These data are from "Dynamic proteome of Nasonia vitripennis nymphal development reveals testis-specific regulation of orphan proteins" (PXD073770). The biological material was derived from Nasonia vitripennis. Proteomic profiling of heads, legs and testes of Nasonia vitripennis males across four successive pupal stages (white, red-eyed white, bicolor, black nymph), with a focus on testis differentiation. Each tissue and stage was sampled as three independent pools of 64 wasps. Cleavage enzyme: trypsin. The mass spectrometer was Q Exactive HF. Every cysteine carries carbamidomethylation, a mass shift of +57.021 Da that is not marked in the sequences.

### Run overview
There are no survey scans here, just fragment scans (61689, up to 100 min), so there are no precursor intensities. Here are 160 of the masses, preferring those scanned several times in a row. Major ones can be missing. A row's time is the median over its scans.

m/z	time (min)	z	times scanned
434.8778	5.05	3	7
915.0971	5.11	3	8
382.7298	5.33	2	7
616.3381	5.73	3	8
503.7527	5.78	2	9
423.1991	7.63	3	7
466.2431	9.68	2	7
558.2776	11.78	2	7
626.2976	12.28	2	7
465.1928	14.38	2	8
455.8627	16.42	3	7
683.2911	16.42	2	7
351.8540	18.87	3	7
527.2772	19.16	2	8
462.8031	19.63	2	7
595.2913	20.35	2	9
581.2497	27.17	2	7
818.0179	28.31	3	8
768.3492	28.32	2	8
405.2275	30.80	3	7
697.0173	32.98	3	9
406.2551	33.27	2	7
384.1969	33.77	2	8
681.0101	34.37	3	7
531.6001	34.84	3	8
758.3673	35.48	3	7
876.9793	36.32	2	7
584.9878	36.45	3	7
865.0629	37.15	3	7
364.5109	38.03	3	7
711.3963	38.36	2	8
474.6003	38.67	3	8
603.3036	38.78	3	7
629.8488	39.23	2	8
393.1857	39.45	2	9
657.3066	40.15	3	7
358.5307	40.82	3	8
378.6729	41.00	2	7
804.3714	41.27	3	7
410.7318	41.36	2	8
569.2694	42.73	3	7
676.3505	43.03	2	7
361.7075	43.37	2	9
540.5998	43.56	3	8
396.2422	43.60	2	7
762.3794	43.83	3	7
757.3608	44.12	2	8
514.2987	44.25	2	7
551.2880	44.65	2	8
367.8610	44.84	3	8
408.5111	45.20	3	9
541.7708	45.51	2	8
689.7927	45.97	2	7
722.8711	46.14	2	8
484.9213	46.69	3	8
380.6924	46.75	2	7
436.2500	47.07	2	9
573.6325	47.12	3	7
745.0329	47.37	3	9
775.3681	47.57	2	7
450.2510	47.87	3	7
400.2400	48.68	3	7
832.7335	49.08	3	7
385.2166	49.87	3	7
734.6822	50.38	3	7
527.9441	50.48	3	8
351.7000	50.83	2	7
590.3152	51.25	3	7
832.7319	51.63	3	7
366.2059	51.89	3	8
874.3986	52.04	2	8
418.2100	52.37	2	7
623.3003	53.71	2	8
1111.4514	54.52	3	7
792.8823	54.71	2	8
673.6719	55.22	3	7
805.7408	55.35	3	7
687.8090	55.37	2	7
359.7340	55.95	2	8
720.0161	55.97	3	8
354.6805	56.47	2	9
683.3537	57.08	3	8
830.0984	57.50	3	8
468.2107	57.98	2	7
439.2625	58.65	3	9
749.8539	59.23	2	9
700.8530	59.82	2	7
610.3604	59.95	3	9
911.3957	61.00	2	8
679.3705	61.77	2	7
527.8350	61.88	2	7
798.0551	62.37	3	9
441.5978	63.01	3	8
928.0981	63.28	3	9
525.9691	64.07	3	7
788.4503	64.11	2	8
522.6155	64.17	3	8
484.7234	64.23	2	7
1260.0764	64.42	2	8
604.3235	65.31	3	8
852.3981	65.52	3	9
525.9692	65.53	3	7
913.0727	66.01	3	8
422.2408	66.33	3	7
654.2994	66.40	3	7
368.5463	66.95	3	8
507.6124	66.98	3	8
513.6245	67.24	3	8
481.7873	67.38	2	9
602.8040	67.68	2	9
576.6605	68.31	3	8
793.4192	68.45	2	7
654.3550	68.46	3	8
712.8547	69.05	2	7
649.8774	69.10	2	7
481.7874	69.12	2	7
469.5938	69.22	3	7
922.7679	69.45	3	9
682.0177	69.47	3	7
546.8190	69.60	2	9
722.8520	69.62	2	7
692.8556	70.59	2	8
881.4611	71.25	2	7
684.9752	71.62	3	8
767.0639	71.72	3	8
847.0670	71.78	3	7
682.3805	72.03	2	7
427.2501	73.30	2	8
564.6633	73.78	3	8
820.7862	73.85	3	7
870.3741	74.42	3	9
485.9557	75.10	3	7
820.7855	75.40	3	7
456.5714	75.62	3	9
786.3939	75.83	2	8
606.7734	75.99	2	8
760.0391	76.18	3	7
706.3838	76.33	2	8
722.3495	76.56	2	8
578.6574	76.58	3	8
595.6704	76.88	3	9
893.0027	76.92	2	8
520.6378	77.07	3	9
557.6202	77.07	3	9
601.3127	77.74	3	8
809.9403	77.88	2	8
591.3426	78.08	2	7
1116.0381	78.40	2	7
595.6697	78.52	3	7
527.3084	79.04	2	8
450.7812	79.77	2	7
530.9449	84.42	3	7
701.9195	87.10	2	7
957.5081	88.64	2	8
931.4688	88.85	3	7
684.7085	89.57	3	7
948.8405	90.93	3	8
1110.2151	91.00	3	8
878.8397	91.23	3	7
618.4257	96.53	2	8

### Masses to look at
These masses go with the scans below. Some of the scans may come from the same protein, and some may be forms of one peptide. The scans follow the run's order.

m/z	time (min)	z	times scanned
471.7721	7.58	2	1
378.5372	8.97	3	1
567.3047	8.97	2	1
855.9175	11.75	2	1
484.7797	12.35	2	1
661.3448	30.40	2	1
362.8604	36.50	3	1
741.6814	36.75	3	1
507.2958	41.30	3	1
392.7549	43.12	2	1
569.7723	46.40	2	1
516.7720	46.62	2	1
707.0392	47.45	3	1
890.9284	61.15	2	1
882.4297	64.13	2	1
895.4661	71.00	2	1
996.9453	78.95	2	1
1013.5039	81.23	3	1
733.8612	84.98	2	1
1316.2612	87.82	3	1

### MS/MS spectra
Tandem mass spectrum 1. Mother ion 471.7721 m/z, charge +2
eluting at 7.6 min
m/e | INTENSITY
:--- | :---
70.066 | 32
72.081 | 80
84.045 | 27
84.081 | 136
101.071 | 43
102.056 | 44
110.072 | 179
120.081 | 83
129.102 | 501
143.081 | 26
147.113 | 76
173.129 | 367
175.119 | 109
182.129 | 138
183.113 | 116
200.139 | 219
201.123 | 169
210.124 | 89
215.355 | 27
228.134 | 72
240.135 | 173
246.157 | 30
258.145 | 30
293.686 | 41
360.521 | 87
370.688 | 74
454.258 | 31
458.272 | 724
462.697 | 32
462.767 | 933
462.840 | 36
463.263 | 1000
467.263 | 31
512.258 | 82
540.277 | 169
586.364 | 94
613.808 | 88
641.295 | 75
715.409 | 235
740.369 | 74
Candidate: QVEKPVSR
Reliability: strong
Protein: Ran-GTPase activating protein 1 C-terminal domain-containing protein (100122043, A0A7M7HD47)
Peak identities: 175.119 y1, 458.272 y4, 586.364 y5, 293.686 y5++, 715.409 y6, 228.134 b2, 210.124 b2-H2O, 467.263 b4-H2O, 101.071 a1, 200.139 a2, 462.767 p-H2O++, 463.263 p-NH3++, 240.135 int. EK-H2O, 258.145 int. EK, 70.066 immonium P, 72.081 immonium V, 84.045 immonium E-H2O, 84.081 immonium K-NH3, 102.056 immonium E

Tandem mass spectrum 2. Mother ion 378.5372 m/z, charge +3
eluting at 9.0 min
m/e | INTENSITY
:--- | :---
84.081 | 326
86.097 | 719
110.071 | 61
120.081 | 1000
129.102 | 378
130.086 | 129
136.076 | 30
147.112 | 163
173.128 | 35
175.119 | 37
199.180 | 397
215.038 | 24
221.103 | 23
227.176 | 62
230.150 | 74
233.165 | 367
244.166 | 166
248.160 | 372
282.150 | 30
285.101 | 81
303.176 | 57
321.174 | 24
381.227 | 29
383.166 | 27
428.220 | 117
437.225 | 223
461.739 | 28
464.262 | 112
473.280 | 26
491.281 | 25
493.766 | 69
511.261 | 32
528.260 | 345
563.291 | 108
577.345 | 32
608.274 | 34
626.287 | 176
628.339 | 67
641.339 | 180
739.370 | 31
Candidate: FLSGTHKDTK
Reliability: very strong
Protein: Transcription elongation factor (100115830, A0A7M7LLC7)
Peak identities: 147.112 y1, 248.160 y2, 491.281 y4, 628.339 y5, 437.225 y8++, 493.766 y9++, 129.102 y1-H2O, 130.086 y1-NH3, 230.150 y2-H2O, 428.220 y8-H2O++, 233.165 a2, 383.166 int. SGTH, 84.081 immonium K-NH3, 86.097 immonium L/I, 110.071 immonium H, 120.081 immonium F

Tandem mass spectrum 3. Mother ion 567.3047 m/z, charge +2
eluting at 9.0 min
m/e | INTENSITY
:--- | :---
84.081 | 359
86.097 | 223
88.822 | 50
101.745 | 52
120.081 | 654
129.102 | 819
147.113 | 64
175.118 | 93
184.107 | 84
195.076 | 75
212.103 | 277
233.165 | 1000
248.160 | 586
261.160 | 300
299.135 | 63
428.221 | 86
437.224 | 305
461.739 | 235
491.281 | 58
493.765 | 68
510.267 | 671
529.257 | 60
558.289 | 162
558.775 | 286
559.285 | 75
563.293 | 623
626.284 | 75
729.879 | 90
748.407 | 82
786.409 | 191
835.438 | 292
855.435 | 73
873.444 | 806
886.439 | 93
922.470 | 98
The same neutral mass as scan 2, at another charge and at about the same time. The peaks in common include scan 2's y1, y2, y4, y8++ and y9++.
Candidate: FLSGTHKDTK
Reliability: strong
Protein: Transcription elongation factor (100115830, A0A7M7LLC7)
Peak identities: 147.113 y1, 248.160 y2, 491.281 y4, 786.409 y7, 873.444 y8, 437.224 y8++, 493.765 y9++, 261.160 b2, 886.439 b8, 129.102 y1-H2O, 855.435 y8-H2O, 428.221 y8-H2O++, 233.165 a2, 558.289 p-H2O++, 84.081 immonium K-NH3, 86.097 immonium L/I, 120.081 immonium F
Further peaks fit a co-eluting peptide: NPSSGKPYGAR, 2+, precursor 567.29. Ions: 175.118 y1, 212.103 b2, 299.135 b3, 563.293 y5, 748.407 y7, 835.438 y8, 922.470 y9

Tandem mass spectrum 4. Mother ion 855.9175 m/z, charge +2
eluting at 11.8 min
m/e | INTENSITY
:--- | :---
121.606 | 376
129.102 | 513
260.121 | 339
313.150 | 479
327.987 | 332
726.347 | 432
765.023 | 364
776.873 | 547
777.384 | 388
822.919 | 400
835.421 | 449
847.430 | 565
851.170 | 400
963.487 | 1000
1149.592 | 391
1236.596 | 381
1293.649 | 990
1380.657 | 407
Candidate: SATASGSSVQESATGSKR
Reliability: strong
Protein: RING-type E3 ubiquitin transferase (100122483, A0A7M7G780)
Peak identities: 835.421 y8, 963.487 y9, 1149.592 y11, 1236.596 y12, 1293.649 y13, 1380.657 y14, 726.347 y15++, 776.873 y16++, 260.121 b3, 313.150 b4-H2O

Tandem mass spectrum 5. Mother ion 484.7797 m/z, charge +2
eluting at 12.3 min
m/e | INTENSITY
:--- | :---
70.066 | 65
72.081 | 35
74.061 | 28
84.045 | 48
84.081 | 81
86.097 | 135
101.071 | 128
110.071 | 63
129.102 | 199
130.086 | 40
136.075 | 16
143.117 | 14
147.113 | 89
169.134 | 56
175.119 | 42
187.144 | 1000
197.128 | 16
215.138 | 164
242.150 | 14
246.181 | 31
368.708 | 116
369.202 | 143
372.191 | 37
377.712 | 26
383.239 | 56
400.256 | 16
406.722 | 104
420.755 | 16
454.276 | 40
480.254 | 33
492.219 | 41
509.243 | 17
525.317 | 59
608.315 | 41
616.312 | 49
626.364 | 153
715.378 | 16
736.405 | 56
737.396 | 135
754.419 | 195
Candidate: TIQTAAHVK
Reliability: very strong
Protein: 6-phosphofructo-2-kinase domain-containing protein (A0A7M7IX84)
Peak identities: 147.113 y1, 246.181 y2, 383.239 y3, 454.276 y4, 525.317 y5, 626.364 y6, 754.419 y7, 377.712 y7++, 215.138 b2, 129.102 y1-H2O, 130.086 y1-NH3, 736.405 y7-H2O, 737.396 y7-NH3, 368.708 y7-H2O++, 369.202 y7-NH3++, 197.128 b2-H2O, 74.061 a1, 187.144 a2, 242.150 int. IQ, 72.081 immonium V, 84.045 immonium Q-NH3, 84.081 immonium K-NH3, 86.097 immonium L/I, 101.071 immonium Q, 110.071 immonium H

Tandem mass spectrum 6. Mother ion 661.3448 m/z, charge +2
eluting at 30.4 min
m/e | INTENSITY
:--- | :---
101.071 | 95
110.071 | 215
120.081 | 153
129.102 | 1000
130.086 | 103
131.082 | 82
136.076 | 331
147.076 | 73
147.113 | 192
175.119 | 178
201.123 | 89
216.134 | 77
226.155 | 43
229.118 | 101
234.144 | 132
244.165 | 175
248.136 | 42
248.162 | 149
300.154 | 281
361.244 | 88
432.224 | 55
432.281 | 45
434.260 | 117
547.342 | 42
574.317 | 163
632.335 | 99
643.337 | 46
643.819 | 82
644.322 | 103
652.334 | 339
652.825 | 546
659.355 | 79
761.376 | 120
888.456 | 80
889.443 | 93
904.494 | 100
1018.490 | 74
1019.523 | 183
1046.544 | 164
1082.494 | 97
Candidate: SSKDEEVISLSK
Reliability: very strong
Protein: Transcription elongation factor (100115830, A0A7M7LLC7)
Peak identities: 147.113 y1, 234.144 y2, 434.260 y4, 547.342 y5, 904.494 y8, 1019.523 y9, 574.317 y10++, 129.102 y1-H2O, 130.086 y1-NH3, 216.134 y2-H2O, 147.076 a2, 652.334 p-H2O++, 652.825 p-NH3++

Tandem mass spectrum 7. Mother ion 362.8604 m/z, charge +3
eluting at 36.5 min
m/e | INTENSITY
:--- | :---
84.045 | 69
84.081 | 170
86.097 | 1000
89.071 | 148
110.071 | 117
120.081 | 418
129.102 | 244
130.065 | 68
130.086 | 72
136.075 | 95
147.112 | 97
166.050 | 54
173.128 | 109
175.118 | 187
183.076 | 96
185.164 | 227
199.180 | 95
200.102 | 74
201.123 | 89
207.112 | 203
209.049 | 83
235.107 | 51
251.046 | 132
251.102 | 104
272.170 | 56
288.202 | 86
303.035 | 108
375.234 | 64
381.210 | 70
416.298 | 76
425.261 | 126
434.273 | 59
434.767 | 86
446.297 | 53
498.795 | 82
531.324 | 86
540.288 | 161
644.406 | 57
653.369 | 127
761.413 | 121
Candidate: AQSFIDHIR
Reliability: very strong
Protein: Ran-GTPase activating protein 1 C-terminal domain-containing protein (100122043, A0A7M7HD47)
Peak identities: 175.118 y1, 288.202 y2, 425.261 y3, 540.288 y4, 653.369 y5, 200.102 b2, 183.076 b2-NH3, 207.112 int. SF-CO, 235.107 int. SF, 84.045 immonium Q-NH3, 86.097 immonium L/I, 110.071 immonium H, 120.081 immonium F

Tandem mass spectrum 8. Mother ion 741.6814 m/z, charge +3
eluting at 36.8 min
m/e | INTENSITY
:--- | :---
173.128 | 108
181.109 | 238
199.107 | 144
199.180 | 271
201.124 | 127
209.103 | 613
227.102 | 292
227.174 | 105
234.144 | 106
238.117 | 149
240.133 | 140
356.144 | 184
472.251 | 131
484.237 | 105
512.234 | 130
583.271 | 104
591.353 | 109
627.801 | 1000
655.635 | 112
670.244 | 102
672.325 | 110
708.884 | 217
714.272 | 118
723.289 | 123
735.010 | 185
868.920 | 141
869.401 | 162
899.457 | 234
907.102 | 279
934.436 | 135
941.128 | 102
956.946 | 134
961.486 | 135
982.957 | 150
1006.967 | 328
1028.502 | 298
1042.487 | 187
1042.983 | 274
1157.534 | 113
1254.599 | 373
Candidate: HATTAYQCHDFFRPDNIK via the M+2 peak
Reliability: weak
Protein: 6-phosphofructo-2-kinase domain-containing protein (A0A7M7IX84), if the peptide is right
Peak identities: 1006.967 y16++, 1042.487 y17++, 209.103 b2, 181.109 a2, 735.010 p-H2O+++, 1042.983 y17++ isotope

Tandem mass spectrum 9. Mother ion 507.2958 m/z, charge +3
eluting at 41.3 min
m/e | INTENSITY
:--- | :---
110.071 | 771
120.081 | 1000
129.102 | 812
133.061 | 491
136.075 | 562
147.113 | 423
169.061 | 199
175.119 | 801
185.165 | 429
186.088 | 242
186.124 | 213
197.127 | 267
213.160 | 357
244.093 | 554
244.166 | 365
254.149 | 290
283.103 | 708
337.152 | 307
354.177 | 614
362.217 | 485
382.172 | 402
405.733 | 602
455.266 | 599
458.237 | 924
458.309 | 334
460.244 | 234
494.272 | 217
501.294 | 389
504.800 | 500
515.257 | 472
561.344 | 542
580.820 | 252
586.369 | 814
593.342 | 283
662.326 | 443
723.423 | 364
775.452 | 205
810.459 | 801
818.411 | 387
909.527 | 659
Candidate: QGNVLVVSHQAVLR
Reliability: very strong
Protein: 6-phosphofructo-2-kinase domain-containing protein (A0A7M7IX84)
Peak identities: 175.119 y1, 458.309 y4, 586.369 y5, 723.423 y6, 362.217 y6++, 810.459 y7, 405.733 y7++, 909.527 y8, 455.266 y8++, 504.800 y9++, 561.344 y10++, 186.088 b2, 169.061 b2-NH3, 283.103 b3-NH3, 382.172 b4-NH3, 494.272 b5-H2O, 593.342 b6-H2O, 501.294 p-H2O+++, 185.165 int. VL-CO, 213.160 int. VL, 110.071 immonium H

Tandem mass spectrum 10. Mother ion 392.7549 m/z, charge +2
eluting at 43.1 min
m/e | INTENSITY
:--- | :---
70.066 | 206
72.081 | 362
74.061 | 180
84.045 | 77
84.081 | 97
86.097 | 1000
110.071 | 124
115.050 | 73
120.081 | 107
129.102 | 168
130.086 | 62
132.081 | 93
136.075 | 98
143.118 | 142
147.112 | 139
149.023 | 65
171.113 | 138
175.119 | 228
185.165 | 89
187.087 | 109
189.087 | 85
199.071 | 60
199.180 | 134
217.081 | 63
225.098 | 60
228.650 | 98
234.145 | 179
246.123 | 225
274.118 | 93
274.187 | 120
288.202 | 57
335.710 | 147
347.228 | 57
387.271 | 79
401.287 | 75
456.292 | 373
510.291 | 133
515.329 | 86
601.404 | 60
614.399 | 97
Candidate: VAVNILR
Reliability: very strong
Protein: CD109 antigen (A0A7M7QNJ2)
Peak identities: 175.119 y1, 288.202 y2, 401.287 y3, 515.329 y4, 614.399 y5, 171.113 b2, 143.118 a2, 72.081 immonium V, 86.097 immonium L/I

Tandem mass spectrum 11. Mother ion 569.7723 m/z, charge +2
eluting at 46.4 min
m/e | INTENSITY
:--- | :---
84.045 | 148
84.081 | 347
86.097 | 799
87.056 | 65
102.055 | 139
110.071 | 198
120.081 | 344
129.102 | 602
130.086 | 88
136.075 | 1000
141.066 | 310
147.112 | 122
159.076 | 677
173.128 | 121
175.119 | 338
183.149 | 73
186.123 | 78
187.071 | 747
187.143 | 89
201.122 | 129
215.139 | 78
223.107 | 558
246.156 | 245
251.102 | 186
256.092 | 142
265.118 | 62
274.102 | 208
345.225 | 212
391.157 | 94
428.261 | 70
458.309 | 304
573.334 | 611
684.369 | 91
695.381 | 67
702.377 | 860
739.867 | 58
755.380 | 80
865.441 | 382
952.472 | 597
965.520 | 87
Candidate: GESYEDLVAR
Reliability: very strong
Protein: 6-phosphofructo-2-kinase domain-containing protein (A0A7M7IX84)
Peak identities: 175.119 y1, 246.156 y2, 345.225 y3, 458.309 y4, 573.334 y5, 702.377 y6, 865.441 y7, 952.472 y8, 187.071 b2, 274.102 b3, 684.369 y6-H2O, 256.092 b3-H2O, 159.076 a2, 223.107 int. SY-CO, 251.102 int. SY, 84.045 immonium E-H2O, 86.097 immonium L/I, 102.055 immonium E, 136.075 immonium Y

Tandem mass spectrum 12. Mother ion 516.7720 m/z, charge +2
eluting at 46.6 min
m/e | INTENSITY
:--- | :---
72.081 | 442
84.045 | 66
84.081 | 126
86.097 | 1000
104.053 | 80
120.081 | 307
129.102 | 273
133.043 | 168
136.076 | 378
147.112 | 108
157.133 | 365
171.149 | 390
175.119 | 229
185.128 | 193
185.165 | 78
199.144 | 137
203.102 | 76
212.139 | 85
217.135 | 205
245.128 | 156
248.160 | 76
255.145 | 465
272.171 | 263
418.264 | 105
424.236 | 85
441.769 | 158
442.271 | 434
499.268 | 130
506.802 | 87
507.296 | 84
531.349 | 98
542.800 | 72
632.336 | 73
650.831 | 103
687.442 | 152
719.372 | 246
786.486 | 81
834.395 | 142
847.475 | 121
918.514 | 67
Candidate: VVDPFQEAK
Reliability: strong
Protein: Ran-GTPase activating protein 1 C-terminal domain-containing protein (100122043, A0A7M7HD47)
Peak identities: 147.112 y1, 719.372 y6, 834.395 y7, 199.144 b2, 129.102 y1-H2O, 171.149 a2, 72.081 immonium V, 84.045 immonium E-H2O, 84.081 immonium K-NH3, 120.081 immonium F
Further peaks fit a co-eluting peptide: LACGVIGITK, 2+, precursor 516.30. Ions: 185.128 b2, 248.160 y2, 418.264 y4, 531.349 y5, 687.442 y7, 847.475 y8

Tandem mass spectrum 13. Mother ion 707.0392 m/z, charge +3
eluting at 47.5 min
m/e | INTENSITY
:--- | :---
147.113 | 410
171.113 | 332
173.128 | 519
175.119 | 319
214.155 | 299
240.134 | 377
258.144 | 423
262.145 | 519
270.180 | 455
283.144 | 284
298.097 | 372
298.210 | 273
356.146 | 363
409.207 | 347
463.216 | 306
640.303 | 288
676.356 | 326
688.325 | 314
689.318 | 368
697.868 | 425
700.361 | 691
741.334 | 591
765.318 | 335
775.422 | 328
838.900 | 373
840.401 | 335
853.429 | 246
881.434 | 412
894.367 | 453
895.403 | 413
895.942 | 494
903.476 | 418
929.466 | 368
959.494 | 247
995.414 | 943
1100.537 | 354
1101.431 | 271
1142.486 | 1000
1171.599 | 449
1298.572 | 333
Candidate: SLKLNTEDDAKQVSEAIEK via the M+1 peak
Reliability: strong
Protein: Ran-GTPase activating protein 1 C-terminal domain-containing protein (100122043, A0A7M7HD47)
Peak identities: 147.113 y1, 676.356 y6, 775.422 y7, 903.476 y8, 838.900 y15++, 959.494 y17++, 258.144 y2-H2O, 173.128 a2

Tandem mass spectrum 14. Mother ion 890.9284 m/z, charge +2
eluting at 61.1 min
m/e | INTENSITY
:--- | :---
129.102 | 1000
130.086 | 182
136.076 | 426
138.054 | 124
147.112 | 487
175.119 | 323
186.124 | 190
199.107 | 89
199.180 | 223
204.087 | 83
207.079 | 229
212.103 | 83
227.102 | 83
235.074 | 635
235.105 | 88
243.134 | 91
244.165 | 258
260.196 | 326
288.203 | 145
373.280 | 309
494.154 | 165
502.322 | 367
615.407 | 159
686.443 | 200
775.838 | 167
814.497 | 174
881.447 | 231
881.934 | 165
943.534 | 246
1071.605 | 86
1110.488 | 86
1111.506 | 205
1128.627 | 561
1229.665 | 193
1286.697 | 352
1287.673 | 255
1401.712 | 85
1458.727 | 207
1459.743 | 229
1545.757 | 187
Candidate: M[Oxidation]SSGDGTGQEQALELLK via the M+1 peak
Reliability: very strong
Protein: Transcription elongation factor (100115830, A0A7M7LLC7)
Peak identities: 147.112 y1, 260.196 y2, 373.280 y3, 502.322 y4, 615.407 y5, 686.443 y6, 814.497 y7, 943.534 y8, 1071.605 y9, 1128.627 y10, 1229.665 y11, 1286.697 y12, 1401.712 y13, 1458.727 y14, 1545.757 y15, 235.074 b2, 494.154 b5, 129.102 y1-H2O, 130.086 y1-NH3, 207.079 a2, 243.134 int. LE, 1459.743 y14 isotope

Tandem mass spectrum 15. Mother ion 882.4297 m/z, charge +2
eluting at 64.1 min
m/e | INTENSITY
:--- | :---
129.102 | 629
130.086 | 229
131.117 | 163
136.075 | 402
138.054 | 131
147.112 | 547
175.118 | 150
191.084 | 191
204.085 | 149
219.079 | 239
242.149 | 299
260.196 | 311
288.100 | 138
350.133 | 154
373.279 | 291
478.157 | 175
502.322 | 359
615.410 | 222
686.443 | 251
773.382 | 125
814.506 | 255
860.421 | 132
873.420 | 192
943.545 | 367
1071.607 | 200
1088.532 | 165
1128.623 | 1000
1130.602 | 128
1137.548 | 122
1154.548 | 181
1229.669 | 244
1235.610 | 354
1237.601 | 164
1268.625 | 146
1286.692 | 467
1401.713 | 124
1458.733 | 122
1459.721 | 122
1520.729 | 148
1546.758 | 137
Candidate: MSSGDGTGQEQALELLK
Reliability: very strong
Protein: Transcription elongation factor (100115830, A0A7M7LLC7)
Peak identities: 147.112 y1, 260.196 y2, 373.279 y3, 502.322 y4, 615.410 y5, 686.443 y6, 814.506 y7, 943.545 y8, 1071.607 y9, 1128.623 y10, 1229.669 y11, 1286.692 y12, 1401.713 y13, 1458.733 y14, 773.382 y15++, 219.079 b2, 478.157 b5, 129.102 y1-H2O, 130.086 y1-NH3, 288.100 b3-H2O, 191.084 a2, 873.420 p-H2O++

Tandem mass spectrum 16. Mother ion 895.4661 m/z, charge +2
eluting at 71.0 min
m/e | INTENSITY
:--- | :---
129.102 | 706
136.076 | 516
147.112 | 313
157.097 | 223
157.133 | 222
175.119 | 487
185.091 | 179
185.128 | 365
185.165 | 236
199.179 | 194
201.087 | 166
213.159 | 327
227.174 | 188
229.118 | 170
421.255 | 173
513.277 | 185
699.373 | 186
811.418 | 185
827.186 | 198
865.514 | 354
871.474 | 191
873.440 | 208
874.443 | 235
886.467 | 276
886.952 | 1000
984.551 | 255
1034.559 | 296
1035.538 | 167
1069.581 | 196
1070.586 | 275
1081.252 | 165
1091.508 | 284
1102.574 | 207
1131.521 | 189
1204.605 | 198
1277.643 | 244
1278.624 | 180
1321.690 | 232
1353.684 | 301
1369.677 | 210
Candidate: NRLENEGATALAEVFR
Reliability: strong
Protein: Ran-GTPase activating protein 1 C-terminal domain-containing protein (100122043, A0A7M7HD47)
Peak identities: 175.119 y1, 421.255 y3, 1034.559 y10, 1277.643 y12, 513.277 b4, 1369.677 b13, 886.952 p-NH3++

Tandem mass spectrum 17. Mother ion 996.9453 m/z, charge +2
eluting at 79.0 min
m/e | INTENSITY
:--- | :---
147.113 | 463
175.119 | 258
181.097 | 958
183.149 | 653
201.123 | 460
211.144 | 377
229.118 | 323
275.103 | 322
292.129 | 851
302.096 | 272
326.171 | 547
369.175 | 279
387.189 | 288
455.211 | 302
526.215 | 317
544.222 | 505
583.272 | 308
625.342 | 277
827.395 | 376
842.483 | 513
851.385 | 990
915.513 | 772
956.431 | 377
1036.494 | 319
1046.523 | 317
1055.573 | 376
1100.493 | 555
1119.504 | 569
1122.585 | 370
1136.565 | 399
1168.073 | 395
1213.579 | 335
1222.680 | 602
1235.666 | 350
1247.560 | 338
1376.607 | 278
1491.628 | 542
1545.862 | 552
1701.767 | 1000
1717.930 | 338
Candidate: YQPLDEQYESDLSFMK
Reliability: very strong
Protein: 6-phosphofructo-2-kinase domain-containing protein (A0A7M7IX84)
Peak identities: 147.113 y1, 625.342 y5, 827.395 y7, 956.431 y8, 1119.504 y9, 1247.560 y10, 1376.607 y11, 1491.628 y12, 1701.767 y14, 851.385 y14++, 292.129 b2, 275.103 b2-NH3, 326.171 int. PLD, 455.211 int. PLDE, 583.272 int. PLDEQ

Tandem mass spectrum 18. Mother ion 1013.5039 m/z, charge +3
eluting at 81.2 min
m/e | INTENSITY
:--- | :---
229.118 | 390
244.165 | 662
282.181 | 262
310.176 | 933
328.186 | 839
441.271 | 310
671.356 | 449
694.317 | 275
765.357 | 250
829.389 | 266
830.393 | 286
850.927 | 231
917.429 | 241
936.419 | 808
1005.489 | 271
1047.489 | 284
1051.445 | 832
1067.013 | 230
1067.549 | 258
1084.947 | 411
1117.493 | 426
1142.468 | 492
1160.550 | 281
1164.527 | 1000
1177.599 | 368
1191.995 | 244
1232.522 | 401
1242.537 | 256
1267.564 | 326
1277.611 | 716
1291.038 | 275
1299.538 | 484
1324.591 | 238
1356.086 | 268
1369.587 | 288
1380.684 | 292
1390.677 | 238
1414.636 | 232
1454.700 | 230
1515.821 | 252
Candidate: GAGSIADAM[Oxidation]ADKTQLTTLILDGNAFGEEGR
Reliability: weak
Protein: Ran-GTPase activating protein 1 C-terminal domain-containing protein (100122043, A0A7M7HD47), if the peptide is right
Peak identities: 694.317 y6, 765.357 y7, 936.419 y9, 1051.445 y10, 1164.527 y11, 1277.611 y12, 1390.677 y13

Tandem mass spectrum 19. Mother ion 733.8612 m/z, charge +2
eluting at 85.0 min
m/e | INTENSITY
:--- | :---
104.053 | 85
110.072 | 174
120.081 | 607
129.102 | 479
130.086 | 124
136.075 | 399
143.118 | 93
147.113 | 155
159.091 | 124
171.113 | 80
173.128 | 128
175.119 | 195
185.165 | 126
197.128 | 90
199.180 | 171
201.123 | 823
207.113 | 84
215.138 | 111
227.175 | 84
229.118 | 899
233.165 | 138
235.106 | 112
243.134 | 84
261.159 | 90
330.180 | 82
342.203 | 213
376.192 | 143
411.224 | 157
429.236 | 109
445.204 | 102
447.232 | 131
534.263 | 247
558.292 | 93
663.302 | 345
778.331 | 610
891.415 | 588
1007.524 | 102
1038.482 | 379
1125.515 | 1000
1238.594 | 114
Candidate: DLISFLDESASNR
Reliability: very strong
Protein: RING-type E3 ubiquitin transferase (100122483, A0A7M7G780)
Peak identities: 175.119 y1, 376.192 y3, 447.232 y4, 534.263 y5, 663.302 y6, 778.331 y7, 891.415 y8, 1038.482 y9, 1125.515 y10, 1238.594 y11, 229.118 b2, 342.203 b3, 429.236 b4, 411.224 b4-H2O, 558.292 b5-H2O, 201.123 a2, 199.180 int. LI-CO, 207.113 int. SF-CO, 227.175 int. LI, 233.165 int. FL-CO, 235.106 int. SF, 261.159 int. FL, 120.081 immonium F

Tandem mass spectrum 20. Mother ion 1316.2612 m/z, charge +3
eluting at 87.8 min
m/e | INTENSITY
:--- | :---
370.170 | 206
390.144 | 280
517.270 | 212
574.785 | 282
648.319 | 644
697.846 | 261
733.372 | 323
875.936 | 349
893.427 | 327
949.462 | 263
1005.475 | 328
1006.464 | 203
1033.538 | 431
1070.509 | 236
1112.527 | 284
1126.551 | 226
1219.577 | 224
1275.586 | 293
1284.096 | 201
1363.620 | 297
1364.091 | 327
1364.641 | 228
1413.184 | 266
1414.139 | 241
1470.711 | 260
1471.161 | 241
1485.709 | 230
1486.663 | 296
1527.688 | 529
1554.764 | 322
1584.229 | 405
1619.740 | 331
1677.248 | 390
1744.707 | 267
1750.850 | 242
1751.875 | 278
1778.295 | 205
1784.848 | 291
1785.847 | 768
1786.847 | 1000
Candidate: TQCAMDALNDVCQWLESGDGEVAVFDATNSTVERR via the M+2 peak
Reliability: strong
Protein: 6-phosphofructo-2-kinase domain-containing protein (A0A7M7IX84)
Peak identities: 1033.538 y9, 517.270 y9++, 574.785 y10++, 648.319 y11++, 697.846 y12++, 733.372 y13++, 1750.850 y16, 875.936 y16++, 1005.475 y19++, 1126.551 y21++, 1219.577 y22++, 1363.620 y24++, 1527.688 y27++, 1584.229 y28++, 1619.740 y29++, 1677.248 y30++, 1778.295 y32++, 390.144 b3

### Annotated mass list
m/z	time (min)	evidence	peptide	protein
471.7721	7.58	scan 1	QVEKPVSR	Ran-GTPase activating protein 1 C-terminal domain-containing protein (A0A7M7HD47)
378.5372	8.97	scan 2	FLSGTHKDTK	Transcription elongation factor (A0A7M7LLC7)
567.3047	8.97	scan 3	FLSGTHKDTK	Transcription elongation factor (A0A7M7LLC7)
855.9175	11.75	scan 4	SATASGSSVQESATGSKR	RING-type E3 ubiquitin transferase (A0A7M7G780)
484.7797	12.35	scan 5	TIQTAAHVK	6-phosphofructo-2-kinase domain-containing protein (A0A7M7IX84)
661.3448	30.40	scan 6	SSKDEEVISLSK	Transcription elongation factor (A0A7M7LLC7)
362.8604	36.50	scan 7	AQSFIDHIR	Ran-GTPase activating protein 1 C-terminal domain-containing protein (A0A7M7HD47)
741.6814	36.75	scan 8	HATTAYQCHDFFRPDNIK via the M+2 peak (only a guess)	6-phosphofructo-2-kinase domain-containing protein (A0A7M7IX84), if the peptide is right
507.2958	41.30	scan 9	QGNVLVVSHQAVLR	6-phosphofructo-2-kinase domain-containing protein (A0A7M7IX84)
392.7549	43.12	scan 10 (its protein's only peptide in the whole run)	VAVNILR	CD109 antigen (A0A7M7QNJ2) (rests on one peptide)
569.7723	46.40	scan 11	GESYEDLVAR	6-phosphofructo-2-kinase domain-containing protein (A0A7M7IX84)
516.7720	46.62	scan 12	VVDPFQEAK	Ran-GTPase activating protein 1 C-terminal domain-containing protein (A0A7M7HD47)
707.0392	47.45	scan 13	SLKLNTEDDAKQVSEAIEK via the M+1 peak	Ran-GTPase activating protein 1 C-terminal domain-containing protein (A0A7M7HD47)
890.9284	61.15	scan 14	M[Oxidation]SSGDGTGQEQALELLK via the M+1 peak	Transcription elongation factor (A0A7M7LLC7)
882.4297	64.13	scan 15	MSSGDGTGQEQALELLK	Transcription elongation factor (A0A7M7LLC7)
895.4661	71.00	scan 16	NRLENEGATALAEVFR	Ran-GTPase activating protein 1 C-terminal domain-containing protein (A0A7M7HD47)
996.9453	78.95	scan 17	YQPLDEQYESDLSFMK	6-phosphofructo-2-kinase domain-containing protein (A0A7M7IX84)
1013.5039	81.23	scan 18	GAGSIADAM[Oxidation]ADKTQLTTLILDGNAFGEEGR (uncertain)	Ran-GTPase activating protein 1 C-terminal domain-containing protein (A0A7M7HD47), if the peptide is right
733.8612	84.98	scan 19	DLISFLDESASNR	RING-type E3 ubiquitin transferase (A0A7M7G780)
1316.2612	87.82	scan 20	TQCAMDALNDVCQWLESGDGEVAVFDATNSTVERR via the M+2 peak	6-phosphofructo-2-kinase domain-containing protein (A0A7M7IX84)

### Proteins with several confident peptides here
- Scans 1, 7, 12, 13 and 16: 5 peptides of Ran-GTPase activating protein 1 C-terminal domain-containing protein (100122043, A0A7M7HD47). These scans cover residues 31-49, 194-209, 403-410, 434-442 and 566-574 of its 587 residues. Scan 18 may belong here too.
- Scans 2, 3, 6, 14 and 15: 3 peptides of Transcription elongation factor (100115830, A0A7M7LLC7). These scans cover residues 17-33, 60-71 and 80-89 of its 312 residues.
- Scans 4 and 19: 2 peptides of RING-type E3 ubiquitin transferase (100122483, A0A7M7G780). These scans cover residues 142-154 and 392-409 of its 545 residues.
- Scans 5, 9, 11, 17 and 20: 5 peptides of 6-phosphofructo-2-kinase domain-containing protein (A0A7M7IX84). These scans cover residues 104-138, 203-218, 308-316, 364-373 and 384-397 of its 487 residues. Scan 8 may belong here too.